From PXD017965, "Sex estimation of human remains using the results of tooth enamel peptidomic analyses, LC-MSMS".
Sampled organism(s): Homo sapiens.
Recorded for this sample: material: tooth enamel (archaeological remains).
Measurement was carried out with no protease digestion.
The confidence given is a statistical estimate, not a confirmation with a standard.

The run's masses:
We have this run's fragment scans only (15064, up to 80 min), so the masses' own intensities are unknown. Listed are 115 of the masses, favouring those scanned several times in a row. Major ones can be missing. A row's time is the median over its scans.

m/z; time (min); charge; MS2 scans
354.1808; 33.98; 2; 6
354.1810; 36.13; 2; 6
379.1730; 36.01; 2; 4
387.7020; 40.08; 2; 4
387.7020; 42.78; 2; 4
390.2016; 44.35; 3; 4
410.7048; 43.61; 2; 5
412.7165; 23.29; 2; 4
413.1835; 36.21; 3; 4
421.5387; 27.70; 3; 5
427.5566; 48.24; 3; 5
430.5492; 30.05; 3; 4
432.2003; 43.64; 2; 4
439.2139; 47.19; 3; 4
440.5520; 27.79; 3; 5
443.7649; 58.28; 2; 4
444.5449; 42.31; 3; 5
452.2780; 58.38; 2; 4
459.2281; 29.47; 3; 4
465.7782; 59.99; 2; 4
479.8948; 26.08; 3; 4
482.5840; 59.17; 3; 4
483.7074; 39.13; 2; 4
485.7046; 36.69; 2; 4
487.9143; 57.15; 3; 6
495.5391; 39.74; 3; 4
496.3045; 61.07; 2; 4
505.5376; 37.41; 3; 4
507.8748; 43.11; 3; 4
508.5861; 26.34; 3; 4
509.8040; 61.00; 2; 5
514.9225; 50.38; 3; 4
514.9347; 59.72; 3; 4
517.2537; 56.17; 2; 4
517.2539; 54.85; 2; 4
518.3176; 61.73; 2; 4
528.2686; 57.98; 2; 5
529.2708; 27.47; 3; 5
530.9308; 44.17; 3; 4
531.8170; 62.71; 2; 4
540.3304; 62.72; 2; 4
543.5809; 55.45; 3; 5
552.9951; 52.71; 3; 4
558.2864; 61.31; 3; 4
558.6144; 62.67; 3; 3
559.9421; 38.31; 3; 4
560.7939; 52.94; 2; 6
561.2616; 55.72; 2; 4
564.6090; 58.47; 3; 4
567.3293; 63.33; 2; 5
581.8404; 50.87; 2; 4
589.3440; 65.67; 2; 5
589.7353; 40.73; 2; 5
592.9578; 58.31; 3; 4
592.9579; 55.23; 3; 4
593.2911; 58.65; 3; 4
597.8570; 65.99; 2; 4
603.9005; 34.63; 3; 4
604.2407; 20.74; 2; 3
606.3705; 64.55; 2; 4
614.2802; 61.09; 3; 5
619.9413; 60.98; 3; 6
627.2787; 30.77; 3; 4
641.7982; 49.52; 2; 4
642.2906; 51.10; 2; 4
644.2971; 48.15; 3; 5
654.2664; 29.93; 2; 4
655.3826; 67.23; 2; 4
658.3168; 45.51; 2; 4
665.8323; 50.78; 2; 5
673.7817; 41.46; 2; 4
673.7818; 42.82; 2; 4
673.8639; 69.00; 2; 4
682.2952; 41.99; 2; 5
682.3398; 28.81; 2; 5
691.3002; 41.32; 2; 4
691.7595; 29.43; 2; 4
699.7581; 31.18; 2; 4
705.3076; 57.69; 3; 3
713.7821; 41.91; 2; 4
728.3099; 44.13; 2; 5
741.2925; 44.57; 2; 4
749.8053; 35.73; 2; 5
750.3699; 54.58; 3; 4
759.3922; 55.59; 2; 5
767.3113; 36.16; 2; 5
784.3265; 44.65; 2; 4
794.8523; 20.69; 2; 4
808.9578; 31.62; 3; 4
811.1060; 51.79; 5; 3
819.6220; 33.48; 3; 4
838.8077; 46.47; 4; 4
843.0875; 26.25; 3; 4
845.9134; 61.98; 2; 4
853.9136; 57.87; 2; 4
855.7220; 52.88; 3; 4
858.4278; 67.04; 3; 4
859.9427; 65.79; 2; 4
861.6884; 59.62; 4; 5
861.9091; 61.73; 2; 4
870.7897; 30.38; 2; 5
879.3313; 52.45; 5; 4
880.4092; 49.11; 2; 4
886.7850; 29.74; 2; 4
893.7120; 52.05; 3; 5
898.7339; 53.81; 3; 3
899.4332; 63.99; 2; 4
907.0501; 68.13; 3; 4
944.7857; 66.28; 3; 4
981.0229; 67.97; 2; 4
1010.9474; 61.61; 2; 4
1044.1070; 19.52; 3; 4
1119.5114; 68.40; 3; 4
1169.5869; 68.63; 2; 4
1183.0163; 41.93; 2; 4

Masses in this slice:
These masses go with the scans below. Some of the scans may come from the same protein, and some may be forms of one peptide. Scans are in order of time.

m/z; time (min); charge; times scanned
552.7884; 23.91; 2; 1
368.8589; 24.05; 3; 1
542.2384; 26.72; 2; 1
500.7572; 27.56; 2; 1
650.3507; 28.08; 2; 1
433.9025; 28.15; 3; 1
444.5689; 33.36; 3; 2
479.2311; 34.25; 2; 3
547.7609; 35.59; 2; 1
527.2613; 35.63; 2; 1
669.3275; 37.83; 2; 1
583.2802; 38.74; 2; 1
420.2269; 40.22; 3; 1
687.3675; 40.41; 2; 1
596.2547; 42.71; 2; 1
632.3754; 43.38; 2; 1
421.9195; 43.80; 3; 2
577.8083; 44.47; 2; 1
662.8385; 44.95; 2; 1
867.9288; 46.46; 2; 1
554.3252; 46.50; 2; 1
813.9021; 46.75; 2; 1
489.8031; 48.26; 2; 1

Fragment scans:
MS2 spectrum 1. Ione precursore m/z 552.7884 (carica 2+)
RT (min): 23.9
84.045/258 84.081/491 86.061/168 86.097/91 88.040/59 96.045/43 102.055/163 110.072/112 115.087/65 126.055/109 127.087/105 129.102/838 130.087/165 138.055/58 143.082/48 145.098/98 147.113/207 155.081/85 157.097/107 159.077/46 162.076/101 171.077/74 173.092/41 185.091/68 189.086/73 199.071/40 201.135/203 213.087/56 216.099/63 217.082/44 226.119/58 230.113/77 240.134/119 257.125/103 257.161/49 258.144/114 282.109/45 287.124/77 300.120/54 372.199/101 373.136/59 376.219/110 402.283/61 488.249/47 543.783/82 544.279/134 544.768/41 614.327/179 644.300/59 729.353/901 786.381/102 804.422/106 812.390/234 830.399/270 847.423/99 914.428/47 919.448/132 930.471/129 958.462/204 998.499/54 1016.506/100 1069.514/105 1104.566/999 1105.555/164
Best hit: SQRIEDTQK (confidence 99%)
Protein: Dentin sialophosphoprotein (DSPP, Q9NZW4)
Interpreted peaks:
84.045	E-18 immonium
84.081	K-17 immonium
86.097	L/I immonium
88.040	D immonium
102.055	E immonium
129.102	y1-18
130.087	y1-17
147.113	y1
199.071	b2-17
216.099	b2
257.161	y2-18
258.144	y2-17
372.199	b3
376.219	y3
543.783	p-18^2
544.279	p-17^2
614.327	b5
729.353	b6
812.390	b7-18
830.399	b7
958.462	b8
1104.566	p

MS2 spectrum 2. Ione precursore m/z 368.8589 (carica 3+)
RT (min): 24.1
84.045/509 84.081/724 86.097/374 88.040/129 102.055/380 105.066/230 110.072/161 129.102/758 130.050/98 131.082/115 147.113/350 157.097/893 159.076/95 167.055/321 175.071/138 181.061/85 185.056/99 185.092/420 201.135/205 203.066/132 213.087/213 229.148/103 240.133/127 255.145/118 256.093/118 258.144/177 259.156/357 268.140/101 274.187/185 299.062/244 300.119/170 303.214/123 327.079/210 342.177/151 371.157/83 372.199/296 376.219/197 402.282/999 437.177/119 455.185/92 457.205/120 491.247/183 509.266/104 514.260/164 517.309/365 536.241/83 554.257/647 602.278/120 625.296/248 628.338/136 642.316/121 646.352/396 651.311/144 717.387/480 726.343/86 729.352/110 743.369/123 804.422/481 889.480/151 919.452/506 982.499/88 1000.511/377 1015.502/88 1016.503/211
Same neutral mass as scan 1, at another charge and at about the same time. The peaks in common include scan 1's b3, b6, y1 and y3.
Best hit: SQRIEDTQK (confidence 99%)
Protein: Dentin sialophosphoprotein (DSPP, Q9NZW4)
Interpreted peaks:
84.045	E-18 immonium
84.081	K-17 immonium
86.097	L/I immonium
88.040	D immonium
102.055	E immonium
129.102	y1-18
147.113	y1
258.144	y2-17
372.199	b3
376.219	y3
491.247	y4
509.266	y8^2
602.278	y5-18
729.352	b6
889.480	y7
1000.511	y8-17

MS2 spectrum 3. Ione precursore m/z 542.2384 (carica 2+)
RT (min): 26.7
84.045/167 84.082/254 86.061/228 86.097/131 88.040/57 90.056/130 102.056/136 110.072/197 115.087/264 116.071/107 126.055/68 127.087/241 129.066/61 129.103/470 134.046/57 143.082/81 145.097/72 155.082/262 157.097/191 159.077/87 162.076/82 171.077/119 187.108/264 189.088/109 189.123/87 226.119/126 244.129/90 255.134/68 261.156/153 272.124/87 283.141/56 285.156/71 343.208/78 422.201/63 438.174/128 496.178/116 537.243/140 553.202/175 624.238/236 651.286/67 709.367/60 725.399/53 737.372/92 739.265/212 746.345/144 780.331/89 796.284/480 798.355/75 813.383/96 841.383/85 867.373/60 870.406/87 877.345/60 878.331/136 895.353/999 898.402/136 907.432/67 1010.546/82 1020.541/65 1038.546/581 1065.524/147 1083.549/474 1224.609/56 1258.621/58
Best hit: VGDAGHNEDVA (confidence 99%)
Protein: Dentin sialophosphoprotein (DSPP, Q9NZW4)
Interpreted peaks:
84.045	E-18 immonium
88.040	D immonium
90.056	y1
102.056	E immonium
110.072	H immonium
129.103	a2
157.097	b2
189.123	y2
244.129	a3
272.124	b3
438.174	internal GHNE
496.178	internal HNED
537.243	b6
651.286	b7
780.331	b8
877.345	b9-18
878.331	b9-17
895.353	b9

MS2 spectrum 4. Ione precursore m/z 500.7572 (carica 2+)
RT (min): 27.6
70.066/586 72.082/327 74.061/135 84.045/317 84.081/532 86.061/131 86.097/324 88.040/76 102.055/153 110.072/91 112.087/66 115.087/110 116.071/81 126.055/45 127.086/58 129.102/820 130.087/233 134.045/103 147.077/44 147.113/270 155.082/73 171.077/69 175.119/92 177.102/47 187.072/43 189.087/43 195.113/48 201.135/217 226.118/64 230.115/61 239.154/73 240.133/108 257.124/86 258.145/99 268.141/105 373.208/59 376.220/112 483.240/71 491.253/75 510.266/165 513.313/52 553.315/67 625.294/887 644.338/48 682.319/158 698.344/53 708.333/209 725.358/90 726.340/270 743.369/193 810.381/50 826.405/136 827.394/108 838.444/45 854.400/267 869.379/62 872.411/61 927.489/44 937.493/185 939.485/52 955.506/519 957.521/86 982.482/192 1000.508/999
Against scan 2, this peptide measures about 104.06 Da lighter. Recurring here: scan 2's y1 and y3. Shifted by that mass: scan 2's b3 to 268.141 (b2 here), b6 to 625.294 (b5 here).
Best hit: [-17.0265]-QRIEDTQK (confidence 99%)
Protein: Dentin sialophosphoprotein (DSPP, Q9NZW4)
Interpreted peaks:
74.061	T immonium
84.045	a1
84.081	K-17 immonium
86.097	L/I immonium
88.040	D immonium
102.055	E immonium
112.087	R-17 immonium
129.102	y1-18
130.087	y1-17
147.113	y1
258.145	y2-17
268.141	b2
376.220	y3
510.266	b4
625.294	b5
698.344	a6
708.333	b6-18
726.340	b6
826.405	a7
854.400	b7
1000.508	p

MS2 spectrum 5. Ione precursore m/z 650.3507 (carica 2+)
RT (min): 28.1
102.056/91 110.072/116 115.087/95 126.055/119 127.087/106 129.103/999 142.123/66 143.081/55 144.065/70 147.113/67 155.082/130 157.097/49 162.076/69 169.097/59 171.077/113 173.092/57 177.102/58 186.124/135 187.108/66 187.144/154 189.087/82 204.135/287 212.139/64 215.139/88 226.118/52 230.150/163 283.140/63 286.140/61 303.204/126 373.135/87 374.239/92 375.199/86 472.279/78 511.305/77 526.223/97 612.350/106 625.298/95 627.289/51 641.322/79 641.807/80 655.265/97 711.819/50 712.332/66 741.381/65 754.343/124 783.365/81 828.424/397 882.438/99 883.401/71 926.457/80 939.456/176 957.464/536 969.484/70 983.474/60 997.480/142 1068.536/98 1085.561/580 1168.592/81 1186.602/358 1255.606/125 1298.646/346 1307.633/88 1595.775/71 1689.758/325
Best hit: ITKESETHAVGK (confidence 99%)
Protein: Dentin sialophosphoprotein (DSPP, Q9NZW4)
Interpreted peaks:
102.056	E immonium
110.072	H immonium
129.103	y1-18
147.113	y1
157.097	internal VG
186.124	y2-18
187.108	y2-17
187.144	a2
204.135	y2
212.139	internal TK-18
215.139	b2
230.150	internal TK
303.204	y3
374.239	y4
472.279	b4
511.305	y5
612.350	y6
741.381	y7
828.424	y8
926.457	b8
939.456	y9-18
957.464	y9
997.480	b9
1068.536	y10-17
1085.561	y10
1168.592	y11-18
1186.602	y11

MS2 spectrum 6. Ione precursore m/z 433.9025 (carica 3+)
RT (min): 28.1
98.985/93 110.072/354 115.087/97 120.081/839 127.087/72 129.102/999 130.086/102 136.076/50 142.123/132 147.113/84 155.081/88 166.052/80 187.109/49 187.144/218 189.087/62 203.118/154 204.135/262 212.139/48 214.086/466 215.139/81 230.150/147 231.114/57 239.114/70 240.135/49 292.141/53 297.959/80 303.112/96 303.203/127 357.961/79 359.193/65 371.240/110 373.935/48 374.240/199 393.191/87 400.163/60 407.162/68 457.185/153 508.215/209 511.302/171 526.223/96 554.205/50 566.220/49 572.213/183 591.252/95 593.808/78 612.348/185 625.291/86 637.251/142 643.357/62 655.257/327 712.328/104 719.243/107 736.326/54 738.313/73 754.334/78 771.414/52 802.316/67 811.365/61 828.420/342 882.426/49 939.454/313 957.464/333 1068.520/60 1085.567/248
Same neutral mass as scan 5, in a different charge state and at about the same time. The peaks in common include scan 5's y2, y3, y4, y5, y6, y8, y9 and y10.
Best hit: ITKESETHAVGK (confidence 99%)
Protein: Dentin sialophosphoprotein (DSPP, Q9NZW4)
Interpreted peaks:
110.072	H immonium
129.102	y1-18
130.086	y1-17
147.113	y1
187.109	y2-17
187.144	a2
204.135	y2
215.139	b2
303.203	y3
359.193	internal TKE
374.240	y4
511.302	y5
593.808	y11^2
612.348	y6
828.420	y8
939.454	y9-18
957.464	y9
1085.567	y10

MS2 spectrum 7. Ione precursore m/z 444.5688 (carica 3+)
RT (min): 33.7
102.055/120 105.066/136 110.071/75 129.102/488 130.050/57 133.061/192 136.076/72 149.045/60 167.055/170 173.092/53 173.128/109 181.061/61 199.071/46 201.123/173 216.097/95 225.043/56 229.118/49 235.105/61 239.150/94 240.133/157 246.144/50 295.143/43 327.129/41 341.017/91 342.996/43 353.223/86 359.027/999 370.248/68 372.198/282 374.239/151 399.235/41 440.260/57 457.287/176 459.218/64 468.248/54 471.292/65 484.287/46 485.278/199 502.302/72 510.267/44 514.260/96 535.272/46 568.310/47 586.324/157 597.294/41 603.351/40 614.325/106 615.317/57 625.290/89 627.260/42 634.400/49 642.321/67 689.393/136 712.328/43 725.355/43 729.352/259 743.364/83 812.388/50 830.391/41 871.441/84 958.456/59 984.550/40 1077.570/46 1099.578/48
Against scan 1, this peptide measures about 227.12 Da heavier. Shared peaks include scan 1's b2, b3, b5, b6, b7 and b8. Shifted by that mass: scan 1's y1 to 374.239 (y3 here).
Best hit: SQRIEDTQKLN (confidence 99%)
Protein: Dentin sialophosphoprotein (DSPP, Q9NZW4)
Interpreted peaks:
102.055	E immonium
133.061	y1
199.071	b2-17
216.097	b2
229.118	y2-17
246.144	y2
372.198	b3
374.239	y3
399.235	internal RIE
457.287	a4
471.292	internal TQKL
484.287	y4-18
485.278	b4
502.302	y4
514.260	internal RIED
586.324	y5-17
597.294	b5-17
614.325	b5
712.328	b6-17
729.352	b6
812.388	b7-18
830.391	b7
958.456	b8
1099.578	y9-17

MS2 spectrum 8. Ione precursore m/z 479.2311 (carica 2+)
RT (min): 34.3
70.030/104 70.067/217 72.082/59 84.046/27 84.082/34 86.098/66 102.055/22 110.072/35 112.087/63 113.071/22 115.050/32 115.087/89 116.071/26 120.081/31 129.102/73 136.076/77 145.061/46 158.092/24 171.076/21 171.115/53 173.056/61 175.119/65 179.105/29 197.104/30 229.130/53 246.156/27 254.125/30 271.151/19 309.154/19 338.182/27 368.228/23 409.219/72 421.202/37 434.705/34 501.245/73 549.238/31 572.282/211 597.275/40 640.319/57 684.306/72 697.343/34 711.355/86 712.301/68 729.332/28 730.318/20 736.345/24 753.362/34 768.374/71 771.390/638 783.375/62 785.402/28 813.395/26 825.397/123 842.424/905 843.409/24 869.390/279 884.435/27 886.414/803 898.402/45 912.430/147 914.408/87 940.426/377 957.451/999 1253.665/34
Best hit: DGGRYYRA (confidence 99%)
Protein: Collagen alpha-1(I) chain (COL1A1, P02452)
Interpreted peaks:
112.087	R-17 immonium
136.076	Y immonium
145.061	a2
173.056	b2
229.130	y2-17
246.156	y2
271.151	internal GGR
409.219	y3
434.705	b7^2
549.238	b5
572.282	y4
684.306	a6
711.355	y5-17
712.301	b6
768.374	y6-17
785.402	y6
825.397	y7-17
842.424	y7
957.451	p

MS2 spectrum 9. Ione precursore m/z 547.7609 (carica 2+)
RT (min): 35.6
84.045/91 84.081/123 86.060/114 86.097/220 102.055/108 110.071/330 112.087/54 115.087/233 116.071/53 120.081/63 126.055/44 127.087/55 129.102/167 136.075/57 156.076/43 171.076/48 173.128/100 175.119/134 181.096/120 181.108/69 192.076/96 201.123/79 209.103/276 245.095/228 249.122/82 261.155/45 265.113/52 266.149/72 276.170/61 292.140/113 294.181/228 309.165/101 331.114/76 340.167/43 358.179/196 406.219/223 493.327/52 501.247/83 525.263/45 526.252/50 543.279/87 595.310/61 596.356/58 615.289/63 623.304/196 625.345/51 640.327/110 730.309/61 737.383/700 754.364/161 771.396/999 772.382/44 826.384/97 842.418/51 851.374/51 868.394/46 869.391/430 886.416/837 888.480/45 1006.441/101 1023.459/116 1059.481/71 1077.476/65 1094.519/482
Best hit: AHDGGRYYR (confidence 99%)
Protein: Collagen alpha-1(I) chain (COL1A1, P02452)
Interpreted peaks:
110.071	H immonium
112.087	R-17 immonium
136.075	Y immonium
175.119	y1
181.108	a2
209.103	b2
501.247	y3
640.327	y4-17
754.364	y6-17
771.396	y6
868.394	y7-18
869.391	y7-17
886.416	y7
1006.441	y8-17
1023.459	y8
1094.519	p

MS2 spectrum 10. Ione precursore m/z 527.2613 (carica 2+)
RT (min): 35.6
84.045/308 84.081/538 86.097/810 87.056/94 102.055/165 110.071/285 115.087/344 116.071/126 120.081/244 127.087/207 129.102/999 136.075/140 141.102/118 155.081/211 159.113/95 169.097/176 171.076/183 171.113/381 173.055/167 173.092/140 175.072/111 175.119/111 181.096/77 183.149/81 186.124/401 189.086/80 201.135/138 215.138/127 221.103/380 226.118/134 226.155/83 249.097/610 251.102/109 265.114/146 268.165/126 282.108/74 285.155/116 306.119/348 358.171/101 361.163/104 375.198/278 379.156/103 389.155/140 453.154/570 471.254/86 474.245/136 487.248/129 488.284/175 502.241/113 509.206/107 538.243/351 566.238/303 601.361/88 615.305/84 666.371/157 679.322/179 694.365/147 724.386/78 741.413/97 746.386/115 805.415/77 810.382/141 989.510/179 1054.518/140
Best hit: [-17.0265]-QHGM[+15.9949]ILGKGN (confidence 99%)
Protein: Dentin sialophosphoprotein (DSPP, Q9NZW4)
Interpreted peaks:
84.045	a1
84.081	K-17 immonium
86.097	L/I immonium
87.056	N immonium
110.071	H immonium
173.055	y2-17
221.103	a2
249.097	b2
306.119	b3
358.171	y4-17
375.198	y4
389.155	b4-64
453.154	b4
471.254	y5-17
488.284	y5
502.241	b5-64
538.243	a5
566.238	b5
601.361	y6
679.322	b6
805.415	y8

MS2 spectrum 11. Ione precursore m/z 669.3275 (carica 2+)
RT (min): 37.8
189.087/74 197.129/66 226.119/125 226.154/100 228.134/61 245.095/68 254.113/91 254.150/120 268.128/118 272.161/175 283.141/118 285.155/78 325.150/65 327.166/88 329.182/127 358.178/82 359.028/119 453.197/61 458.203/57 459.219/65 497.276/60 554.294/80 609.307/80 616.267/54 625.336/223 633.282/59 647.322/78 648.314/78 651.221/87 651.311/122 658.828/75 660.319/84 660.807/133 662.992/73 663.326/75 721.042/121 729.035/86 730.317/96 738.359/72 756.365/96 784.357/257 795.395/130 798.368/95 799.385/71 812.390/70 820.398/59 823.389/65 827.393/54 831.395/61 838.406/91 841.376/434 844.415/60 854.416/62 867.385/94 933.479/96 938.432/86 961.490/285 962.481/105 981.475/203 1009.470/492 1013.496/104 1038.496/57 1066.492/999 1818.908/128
Best hit: DRGETGPAGPAGPVG (confidence 99%)
Protein: Collagen alpha-1(I) chain (COL1A1, P02452)
Interpreted peaks:
197.129	internal PV
226.119	internal GPA
254.150	y3-18
272.161	y3
283.141	internal GPAG
327.166	internal TGPA
329.182	y4
458.203	b4
497.276	y6
554.294	y7
616.267	b6
625.336	y8
660.319	p-18^2
660.807	p-17^2
756.365	a8
784.357	b8
841.376	b9
938.432	b10
981.475	a11
1009.470	b11
1038.496	a12
1066.492	b12

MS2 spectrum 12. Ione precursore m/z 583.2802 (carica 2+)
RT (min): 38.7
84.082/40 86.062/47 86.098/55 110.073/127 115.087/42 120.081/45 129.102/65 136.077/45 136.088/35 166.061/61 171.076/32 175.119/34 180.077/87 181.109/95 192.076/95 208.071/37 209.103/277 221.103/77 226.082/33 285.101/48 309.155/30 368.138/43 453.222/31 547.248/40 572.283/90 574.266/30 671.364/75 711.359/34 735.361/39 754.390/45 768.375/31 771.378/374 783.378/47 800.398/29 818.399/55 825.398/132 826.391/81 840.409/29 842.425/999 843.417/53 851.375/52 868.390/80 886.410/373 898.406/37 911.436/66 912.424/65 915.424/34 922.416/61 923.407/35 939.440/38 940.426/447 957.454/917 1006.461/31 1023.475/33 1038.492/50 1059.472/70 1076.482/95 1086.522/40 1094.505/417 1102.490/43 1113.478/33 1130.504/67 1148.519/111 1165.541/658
Relative to scan 9, this peptide measures about 71.04 Da heavier. The peaks in common include that scan's b2. Shifted by that mass: scan 9's y3 to 572.283 (y4 here), y6 to 842.425 (y7 here), y7 to 957.454 (y8 here), y8 to 1094.505 (y9 here).
Best hit: AHDGGRYYRA (confidence 99%)
Protein: Collagen alpha-1(I) chain (COL1A1, P02452)
Interpreted peaks:
110.073	H immonium
136.077	Y immonium
181.109	a2
209.103	b2
572.283	y4
711.359	y5-17
768.375	y6-17
825.398	y7-17
842.425	y7
939.440	y8-18
940.426	y8-17
957.454	y8
1059.472	b9-17
1094.505	y9
1165.541	p

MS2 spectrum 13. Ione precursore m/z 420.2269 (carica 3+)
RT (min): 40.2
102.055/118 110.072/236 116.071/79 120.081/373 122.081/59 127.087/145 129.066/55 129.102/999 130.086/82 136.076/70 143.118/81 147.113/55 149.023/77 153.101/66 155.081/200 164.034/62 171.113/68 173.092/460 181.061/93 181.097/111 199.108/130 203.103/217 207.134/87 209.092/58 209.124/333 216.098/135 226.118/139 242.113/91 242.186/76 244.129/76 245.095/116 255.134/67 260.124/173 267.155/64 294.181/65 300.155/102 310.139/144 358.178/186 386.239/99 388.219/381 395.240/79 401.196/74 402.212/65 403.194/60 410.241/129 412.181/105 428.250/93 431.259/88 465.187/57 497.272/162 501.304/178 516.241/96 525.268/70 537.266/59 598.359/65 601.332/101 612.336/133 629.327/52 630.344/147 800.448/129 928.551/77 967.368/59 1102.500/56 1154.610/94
Best hit: SQDKGIEIKGPS (confidence 99%)
Protein: Dentin sialophosphoprotein (DSPP, Q9NZW4)
Interpreted peaks:
102.055	E immonium
203.103	y2
216.098	b2
242.113	y3-18
260.124	y3
300.155	internal GIE
388.219	y4
428.250	internal KGIE
501.304	y5
516.241	b5
601.332	a6
612.336	y6-18
629.327	b6
630.344	y6
800.448	y8
928.551	y9
1154.610	y11-17

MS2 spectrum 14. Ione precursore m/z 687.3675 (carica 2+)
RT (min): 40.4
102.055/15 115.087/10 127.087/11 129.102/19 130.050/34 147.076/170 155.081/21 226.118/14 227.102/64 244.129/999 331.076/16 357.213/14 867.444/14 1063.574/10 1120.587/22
Best hit: GPVGPVGARGPAGPQG (confidence 90%)
Protein: Collagen alpha-1(I) chain (COL1A1, P02452)
Interpreted peaks:
127.087	a2
155.081	b2
867.444	y10
1063.574	y12
1120.587	y13

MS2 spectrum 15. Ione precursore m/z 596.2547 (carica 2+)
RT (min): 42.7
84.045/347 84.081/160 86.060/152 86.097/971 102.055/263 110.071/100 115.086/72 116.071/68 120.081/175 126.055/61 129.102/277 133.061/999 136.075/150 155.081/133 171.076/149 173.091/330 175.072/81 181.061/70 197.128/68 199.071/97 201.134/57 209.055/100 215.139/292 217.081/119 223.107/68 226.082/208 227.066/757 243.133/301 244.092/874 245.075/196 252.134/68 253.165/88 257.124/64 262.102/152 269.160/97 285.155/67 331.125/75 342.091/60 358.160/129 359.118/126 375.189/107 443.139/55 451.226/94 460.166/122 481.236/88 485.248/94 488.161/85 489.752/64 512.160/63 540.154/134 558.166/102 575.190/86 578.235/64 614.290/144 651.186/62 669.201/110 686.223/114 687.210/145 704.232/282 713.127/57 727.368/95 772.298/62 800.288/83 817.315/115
Best hit: TDNEDEIIEN (confidence 99%)
Protein: Dentin sialophosphoprotein (DSPP, Q9NZW4)
Interpreted peaks:
84.045	E-18 immonium
86.097	L/I immonium
102.055	E immonium
133.061	y1
199.071	b2-18
215.139	internal EI-28
217.081	b2
243.133	internal EI
244.092	y2-18
245.075	y2-17
262.102	y2
331.125	b3
358.160	y3-17
359.118	internal DNE
375.189	y3
443.139	b4-17
460.166	b4
488.161	internal NEDE
558.166	b5-17
575.190	b5
686.223	b6-18
687.210	b6-17
704.232	b6
800.288	b7-17
817.315	b7

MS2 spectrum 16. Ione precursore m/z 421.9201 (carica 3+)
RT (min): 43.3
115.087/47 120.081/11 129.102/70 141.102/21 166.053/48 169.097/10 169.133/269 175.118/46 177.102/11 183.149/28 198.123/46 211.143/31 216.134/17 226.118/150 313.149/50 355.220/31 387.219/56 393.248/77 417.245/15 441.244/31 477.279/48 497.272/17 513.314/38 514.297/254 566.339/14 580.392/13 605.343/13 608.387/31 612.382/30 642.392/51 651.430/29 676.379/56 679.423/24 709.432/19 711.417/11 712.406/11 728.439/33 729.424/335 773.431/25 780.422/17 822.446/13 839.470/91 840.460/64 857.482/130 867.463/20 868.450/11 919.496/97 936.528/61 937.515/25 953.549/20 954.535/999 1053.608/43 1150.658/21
Best hit: IPVPQSKPLER (confidence 99%)
Protein: Dentin sialophosphoprotein (DSPP, Q9NZW4)
Interpreted peaks:
175.118	y1
183.149	a2
198.123	internal PQ-28
211.143	b2
216.134	internal SK
226.118	internal PQ
313.149	internal PQS
417.245	y3
441.244	internal PQSK
497.272	y4-17
514.297	y4
642.392	y5
711.417	y6-18
729.424	y6
839.470	y7-18
840.460	y7-17
857.482	y7
936.528	y8-18
937.515	y8-17
954.535	y8
1053.608	y9
1150.658	y10

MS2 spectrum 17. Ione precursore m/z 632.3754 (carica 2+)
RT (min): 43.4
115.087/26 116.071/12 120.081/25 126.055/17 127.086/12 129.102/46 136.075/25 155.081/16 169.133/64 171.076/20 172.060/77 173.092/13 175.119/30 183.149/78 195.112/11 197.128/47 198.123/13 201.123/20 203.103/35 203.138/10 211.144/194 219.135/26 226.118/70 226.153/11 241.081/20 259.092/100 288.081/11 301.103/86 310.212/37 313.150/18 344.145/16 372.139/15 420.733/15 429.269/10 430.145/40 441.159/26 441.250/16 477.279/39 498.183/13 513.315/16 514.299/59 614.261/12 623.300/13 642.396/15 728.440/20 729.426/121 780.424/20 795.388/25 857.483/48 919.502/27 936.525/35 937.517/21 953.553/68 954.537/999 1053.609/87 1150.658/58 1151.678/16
Same neutral mass as scan 16, in a different charge state and at about the same time. Recurring here: scan 16's y1, y4, y5, y6, y7, y8, y9 and y10.
Best hit: IPVPQSKPLER (confidence 99%)
Protein: Dentin sialophosphoprotein (DSPP, Q9NZW4)
Interpreted peaks:
169.133	internal PV-28
175.119	y1
183.149	a2
197.128	internal PV
198.123	internal PQ-28
211.144	b2
226.118	internal PQ
310.212	b3
313.150	internal PQS
420.733	y7-17^2
514.299	y4
642.396	y5
729.426	y6
857.483	y7
936.525	y8-18
937.517	y8-17
954.537	y8
1053.609	y9
1150.658	y10

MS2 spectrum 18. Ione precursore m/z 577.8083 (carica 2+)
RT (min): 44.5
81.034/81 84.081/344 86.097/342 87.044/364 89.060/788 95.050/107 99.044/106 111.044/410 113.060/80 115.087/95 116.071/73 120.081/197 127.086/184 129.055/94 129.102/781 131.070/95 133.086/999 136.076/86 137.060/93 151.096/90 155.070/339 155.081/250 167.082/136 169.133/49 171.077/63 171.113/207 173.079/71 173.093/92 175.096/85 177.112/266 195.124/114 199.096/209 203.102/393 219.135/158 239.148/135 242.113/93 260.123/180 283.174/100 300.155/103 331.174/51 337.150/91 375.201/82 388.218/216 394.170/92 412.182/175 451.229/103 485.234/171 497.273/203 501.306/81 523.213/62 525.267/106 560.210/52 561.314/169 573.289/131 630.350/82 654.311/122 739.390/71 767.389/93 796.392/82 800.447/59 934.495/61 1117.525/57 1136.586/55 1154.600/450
Compared with scan 13, the neutral mass is about 104.06 Da lighter. The peaks in common include that scan's y2, y3, y4, y5, y6 and y8. Shifted by that mass: that scan's b5 to 412.182 (b4 here), b6 to 525.267 (b5 here).
Best hit: [-17.0265]-QDKGIEIKGPS (confidence 99%)
Protein: Dentin sialophosphoprotein (DSPP, Q9NZW4)
Interpreted peaks:
84.081	K-17 immonium
86.097	L/I immonium
203.102	y2
242.113	y3-18
260.123	y3
337.150	b3-18
375.201	b7-18^2
388.218	y4
394.170	b4-18
412.182	b4
497.273	a5
501.306	y5
525.267	b5
630.350	y6
654.311	b6
767.389	b7
800.447	y8
934.495	b9-18
1154.600	p

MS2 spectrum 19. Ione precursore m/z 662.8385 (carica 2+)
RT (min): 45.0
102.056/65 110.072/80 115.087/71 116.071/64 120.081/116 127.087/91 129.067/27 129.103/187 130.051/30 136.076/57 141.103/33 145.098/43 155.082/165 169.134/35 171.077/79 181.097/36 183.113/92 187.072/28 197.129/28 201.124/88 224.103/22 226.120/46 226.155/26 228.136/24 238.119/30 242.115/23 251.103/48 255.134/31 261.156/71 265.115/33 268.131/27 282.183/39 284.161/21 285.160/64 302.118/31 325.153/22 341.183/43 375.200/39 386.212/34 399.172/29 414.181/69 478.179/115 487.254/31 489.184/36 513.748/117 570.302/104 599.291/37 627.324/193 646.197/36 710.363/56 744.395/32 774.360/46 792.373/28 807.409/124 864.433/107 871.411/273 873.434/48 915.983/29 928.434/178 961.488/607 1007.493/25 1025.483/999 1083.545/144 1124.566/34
Best hit: ISVPGPM[+15.9949]GPSGPRG (confidence 99%)
Protein: Collagen alpha-1(I) chain (COL1A1, P02452)
Interpreted peaks:
183.113	b2-18
201.124	b2
224.103	internal GPS-18
242.115	internal GPS
282.183	b3-18
284.161	internal SVP
302.118	internal GPM[+15.9949]
341.183	internal SVPG
386.212	y4
399.172	internal PGPM[+15.9949]
570.302	y6
627.324	y7
710.363	y8-64
774.360	y8
807.409	y9-64
864.433	y10-64
871.411	y9
928.434	y10
961.488	y11-64
1025.483	y11
1124.566	y12

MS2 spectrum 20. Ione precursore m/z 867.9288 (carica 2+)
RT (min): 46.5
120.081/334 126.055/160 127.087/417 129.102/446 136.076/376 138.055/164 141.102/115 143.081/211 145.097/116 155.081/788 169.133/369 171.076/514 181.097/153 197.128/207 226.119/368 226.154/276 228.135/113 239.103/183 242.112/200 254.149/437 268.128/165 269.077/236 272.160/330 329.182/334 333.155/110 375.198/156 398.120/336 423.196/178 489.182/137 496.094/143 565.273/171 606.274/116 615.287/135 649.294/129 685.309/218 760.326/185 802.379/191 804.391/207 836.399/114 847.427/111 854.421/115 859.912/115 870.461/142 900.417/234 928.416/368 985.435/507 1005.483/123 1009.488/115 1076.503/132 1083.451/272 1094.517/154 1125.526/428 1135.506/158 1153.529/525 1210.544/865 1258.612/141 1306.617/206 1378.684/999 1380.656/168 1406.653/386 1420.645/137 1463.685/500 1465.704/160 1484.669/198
Compared with scan 11, this peptide measures about 397.20 Da heavier. The peaks in common include scan 11's y3 and y4. Shifted by that mass: that scan's b11 to 1406.653 (b16 here), b12 to 1463.685 (b17 here).
Best hit: SGDRGETGPAGPAGPVGPVG (confidence 90%)
Protein: Collagen alpha-1(I) chain (COL1A1, P02452)
Interpreted peaks:
226.119	internal GPA
254.149	y3-18
272.160	y3
329.182	y4
760.326	b8
900.417	a10
928.416	b10
985.435	b11
1125.526	a13
1135.506	b13-18
1153.529	b13
1210.544	b14
1406.653	b16
1463.685	b17

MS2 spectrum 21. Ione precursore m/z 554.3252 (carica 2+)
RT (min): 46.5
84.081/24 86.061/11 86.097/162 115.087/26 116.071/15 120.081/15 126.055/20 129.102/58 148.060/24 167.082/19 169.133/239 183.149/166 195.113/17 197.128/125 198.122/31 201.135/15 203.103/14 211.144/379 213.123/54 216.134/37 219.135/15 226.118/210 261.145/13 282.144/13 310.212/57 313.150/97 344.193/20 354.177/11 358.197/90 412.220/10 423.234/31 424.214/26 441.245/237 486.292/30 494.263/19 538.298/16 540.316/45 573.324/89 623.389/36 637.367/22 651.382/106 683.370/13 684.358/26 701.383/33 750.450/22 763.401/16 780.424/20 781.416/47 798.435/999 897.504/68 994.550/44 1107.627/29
Relative to scan 17, this peptide measures about 156.10 Da lighter. Shared peaks include that scan's b2 and b3. Moved by the same mass: that scan's y4 to 358.197 (y3 here), y5 to 486.292 (y4 here), y6 to 573.324 (y5 here), y7 to 701.383 (y6 here), y8 to 798.435 (y7 here).
Best hit: IPVPQSKPLE (confidence 99%)
Protein: Dentin sialophosphoprotein (DSPP, Q9NZW4)
Interpreted peaks:
84.081	K-17 immonium
86.097	L/I immonium
148.060	y1
169.133	internal PV-28
183.149	a2
197.128	internal PV
198.122	internal PQ-28
211.144	b2
216.134	internal SK
226.118	internal PQ
261.145	y2
310.212	b3
313.150	internal PQS
344.193	internal QSK
358.197	y3
412.220	internal VPQS
441.245	internal PQSK
486.292	y4
538.298	internal PQSKP
573.324	y5
637.367	internal PVPQSK
651.382	internal PQSKPL
683.370	y6-18
684.358	y6-17
701.383	y6
750.450	b7
780.424	y7-18
781.416	y7-17
798.435	y7
897.504	y8
994.550	y9

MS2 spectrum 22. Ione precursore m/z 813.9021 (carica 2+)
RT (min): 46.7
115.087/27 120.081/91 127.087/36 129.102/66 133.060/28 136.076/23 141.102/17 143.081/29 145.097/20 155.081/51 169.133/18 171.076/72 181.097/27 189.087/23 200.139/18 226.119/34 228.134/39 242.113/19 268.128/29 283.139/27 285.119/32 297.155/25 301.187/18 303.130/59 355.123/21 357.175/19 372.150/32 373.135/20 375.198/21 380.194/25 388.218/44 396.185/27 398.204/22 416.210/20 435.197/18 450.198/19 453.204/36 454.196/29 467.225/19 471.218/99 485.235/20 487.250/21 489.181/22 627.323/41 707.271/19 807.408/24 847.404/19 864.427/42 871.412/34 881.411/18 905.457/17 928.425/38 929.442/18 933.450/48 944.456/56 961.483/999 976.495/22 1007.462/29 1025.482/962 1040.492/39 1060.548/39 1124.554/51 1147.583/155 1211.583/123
Compared with scan 19, this peptide measures about 302.13 Da heavier. Shared peaks include that scan's y7, y9, y10, y11 and y12.
Best hit: STGGISVPGPM[+15.9949]GPSGPRG (confidence 90%)
Protein: Collagen alpha-1(I) chain (COL1A1, P02452)
Interpreted peaks:
171.076	b2-18
189.087	b2
228.134	internal GGI
242.113	internal GPS
285.119	b4-18
303.130	b4
388.218	a5
398.204	b5-18
416.210	b5
485.235	b6-18
627.323	y7
807.408	y9-64
864.427	y10-64
871.412	y9
928.425	y10
961.483	y11-64
1007.462	y11-18
1025.482	y11
1060.548	y12-64
1124.554	y12
1147.583	y13-64
1211.583	y13

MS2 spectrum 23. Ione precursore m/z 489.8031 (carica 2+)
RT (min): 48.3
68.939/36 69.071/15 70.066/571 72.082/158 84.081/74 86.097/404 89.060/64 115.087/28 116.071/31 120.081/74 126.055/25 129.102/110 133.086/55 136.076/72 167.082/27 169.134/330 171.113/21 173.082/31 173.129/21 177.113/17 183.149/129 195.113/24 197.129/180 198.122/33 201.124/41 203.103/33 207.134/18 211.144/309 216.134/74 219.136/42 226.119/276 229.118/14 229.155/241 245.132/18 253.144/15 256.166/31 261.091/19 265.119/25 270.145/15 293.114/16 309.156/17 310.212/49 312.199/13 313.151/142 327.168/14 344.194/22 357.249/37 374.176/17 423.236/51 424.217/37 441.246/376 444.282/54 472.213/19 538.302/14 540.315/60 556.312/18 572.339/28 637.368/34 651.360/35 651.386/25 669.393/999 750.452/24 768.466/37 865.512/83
Against scan 21, the neutral mass is about 129.04 Da lighter. Shared peaks include scan 21's b2, b3 and b7. Moved by the same mass: that scan's y3 to 229.155 (y2 here), y4 to 357.249 (y3 here), y5 to 444.282 (y4 here), y6 to 572.339 (y5 here), y7 to 669.393 (y6 here).
Best hit: IPVPQSKPL (confidence 99%)
Protein: Dentin sialophosphoprotein (DSPP, Q9NZW4)
Interpreted peaks:
70.066	P immonium
72.082	V immonium
84.081	K-17 immonium
86.097	L/I immonium
169.134	internal PV-28
183.149	a2
197.129	internal PV
198.122	internal PQ-28
211.144	b2
216.134	internal SK
226.119	internal PQ
229.155	y2
310.212	b3
313.151	internal PQS
344.194	internal QSK
357.249	y3
441.246	internal PQSK
444.282	y4
538.302	internal PQSKP
572.339	y5
637.368	internal PVPQSK
651.386	y6-18
669.393	y6
750.452	b7
768.466	y7
865.512	y8

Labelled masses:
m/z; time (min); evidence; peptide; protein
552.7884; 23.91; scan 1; SQRIEDTQK; DSPP
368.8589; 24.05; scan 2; SQRIEDTQK; DSPP
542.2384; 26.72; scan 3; VGDAGHNEDVA; DSPP
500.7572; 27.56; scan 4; [-17.0265]-QRIEDTQK; DSPP
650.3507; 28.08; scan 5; ITKESETHAVGK; DSPP
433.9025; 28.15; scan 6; ITKESETHAVGK; DSPP
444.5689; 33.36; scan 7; SQRIEDTQKLN; DSPP
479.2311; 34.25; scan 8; DGGRYYRA; COL1A1
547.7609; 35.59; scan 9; AHDGGRYYR; COL1A1
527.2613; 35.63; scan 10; [-17.0265]-QHGM[+15.9949]ILGKGN; DSPP
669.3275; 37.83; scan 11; DRGETGPAGPAGPVG; COL1A1
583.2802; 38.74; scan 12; AHDGGRYYRA; COL1A1
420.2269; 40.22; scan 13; SQDKGIEIKGPS; DSPP
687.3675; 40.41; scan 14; GPVGPVGARGPAGPQG; COL1A1
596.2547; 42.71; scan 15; TDNEDEIIEN; DSPP
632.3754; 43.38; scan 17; IPVPQSKPLER; DSPP
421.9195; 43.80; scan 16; IPVPQSKPLER; DSPP
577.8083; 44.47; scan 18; [-17.0265]-QDKGIEIKGPS; DSPP
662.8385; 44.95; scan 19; ISVPGPM[+15.9949]GPSGPRG; COL1A1
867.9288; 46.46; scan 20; SGDRGETGPAGPAGPVGPVG; COL1A1
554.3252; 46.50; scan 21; IPVPQSKPLE; DSPP
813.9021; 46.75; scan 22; STGGISVPGPM[+15.9949]GPSGPRG; COL1A1
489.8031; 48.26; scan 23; IPVPQSKPL; DSPP

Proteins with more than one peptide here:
- Scans 1, 2, 3, 4, 5, 6, 7, 10, 13, 15, 16, 17, 18, 21 and 23: 12 peptides of Dentin sialophosphoprotein (DSPP, Q9NZW4). These scans cover residues 16-26, 167-177, 193-202, 338-348, 359-382 and 404-413 of its 1301 residues.
- Scans 8, 9, 11, 12, 14, 19, 20 and 22: 8 peptides of Collagen alpha-1(I) chain (COL1A1, P02452). These scans cover residues 171-188, 1063-1091 and 1209-1218 of its 1464 residues.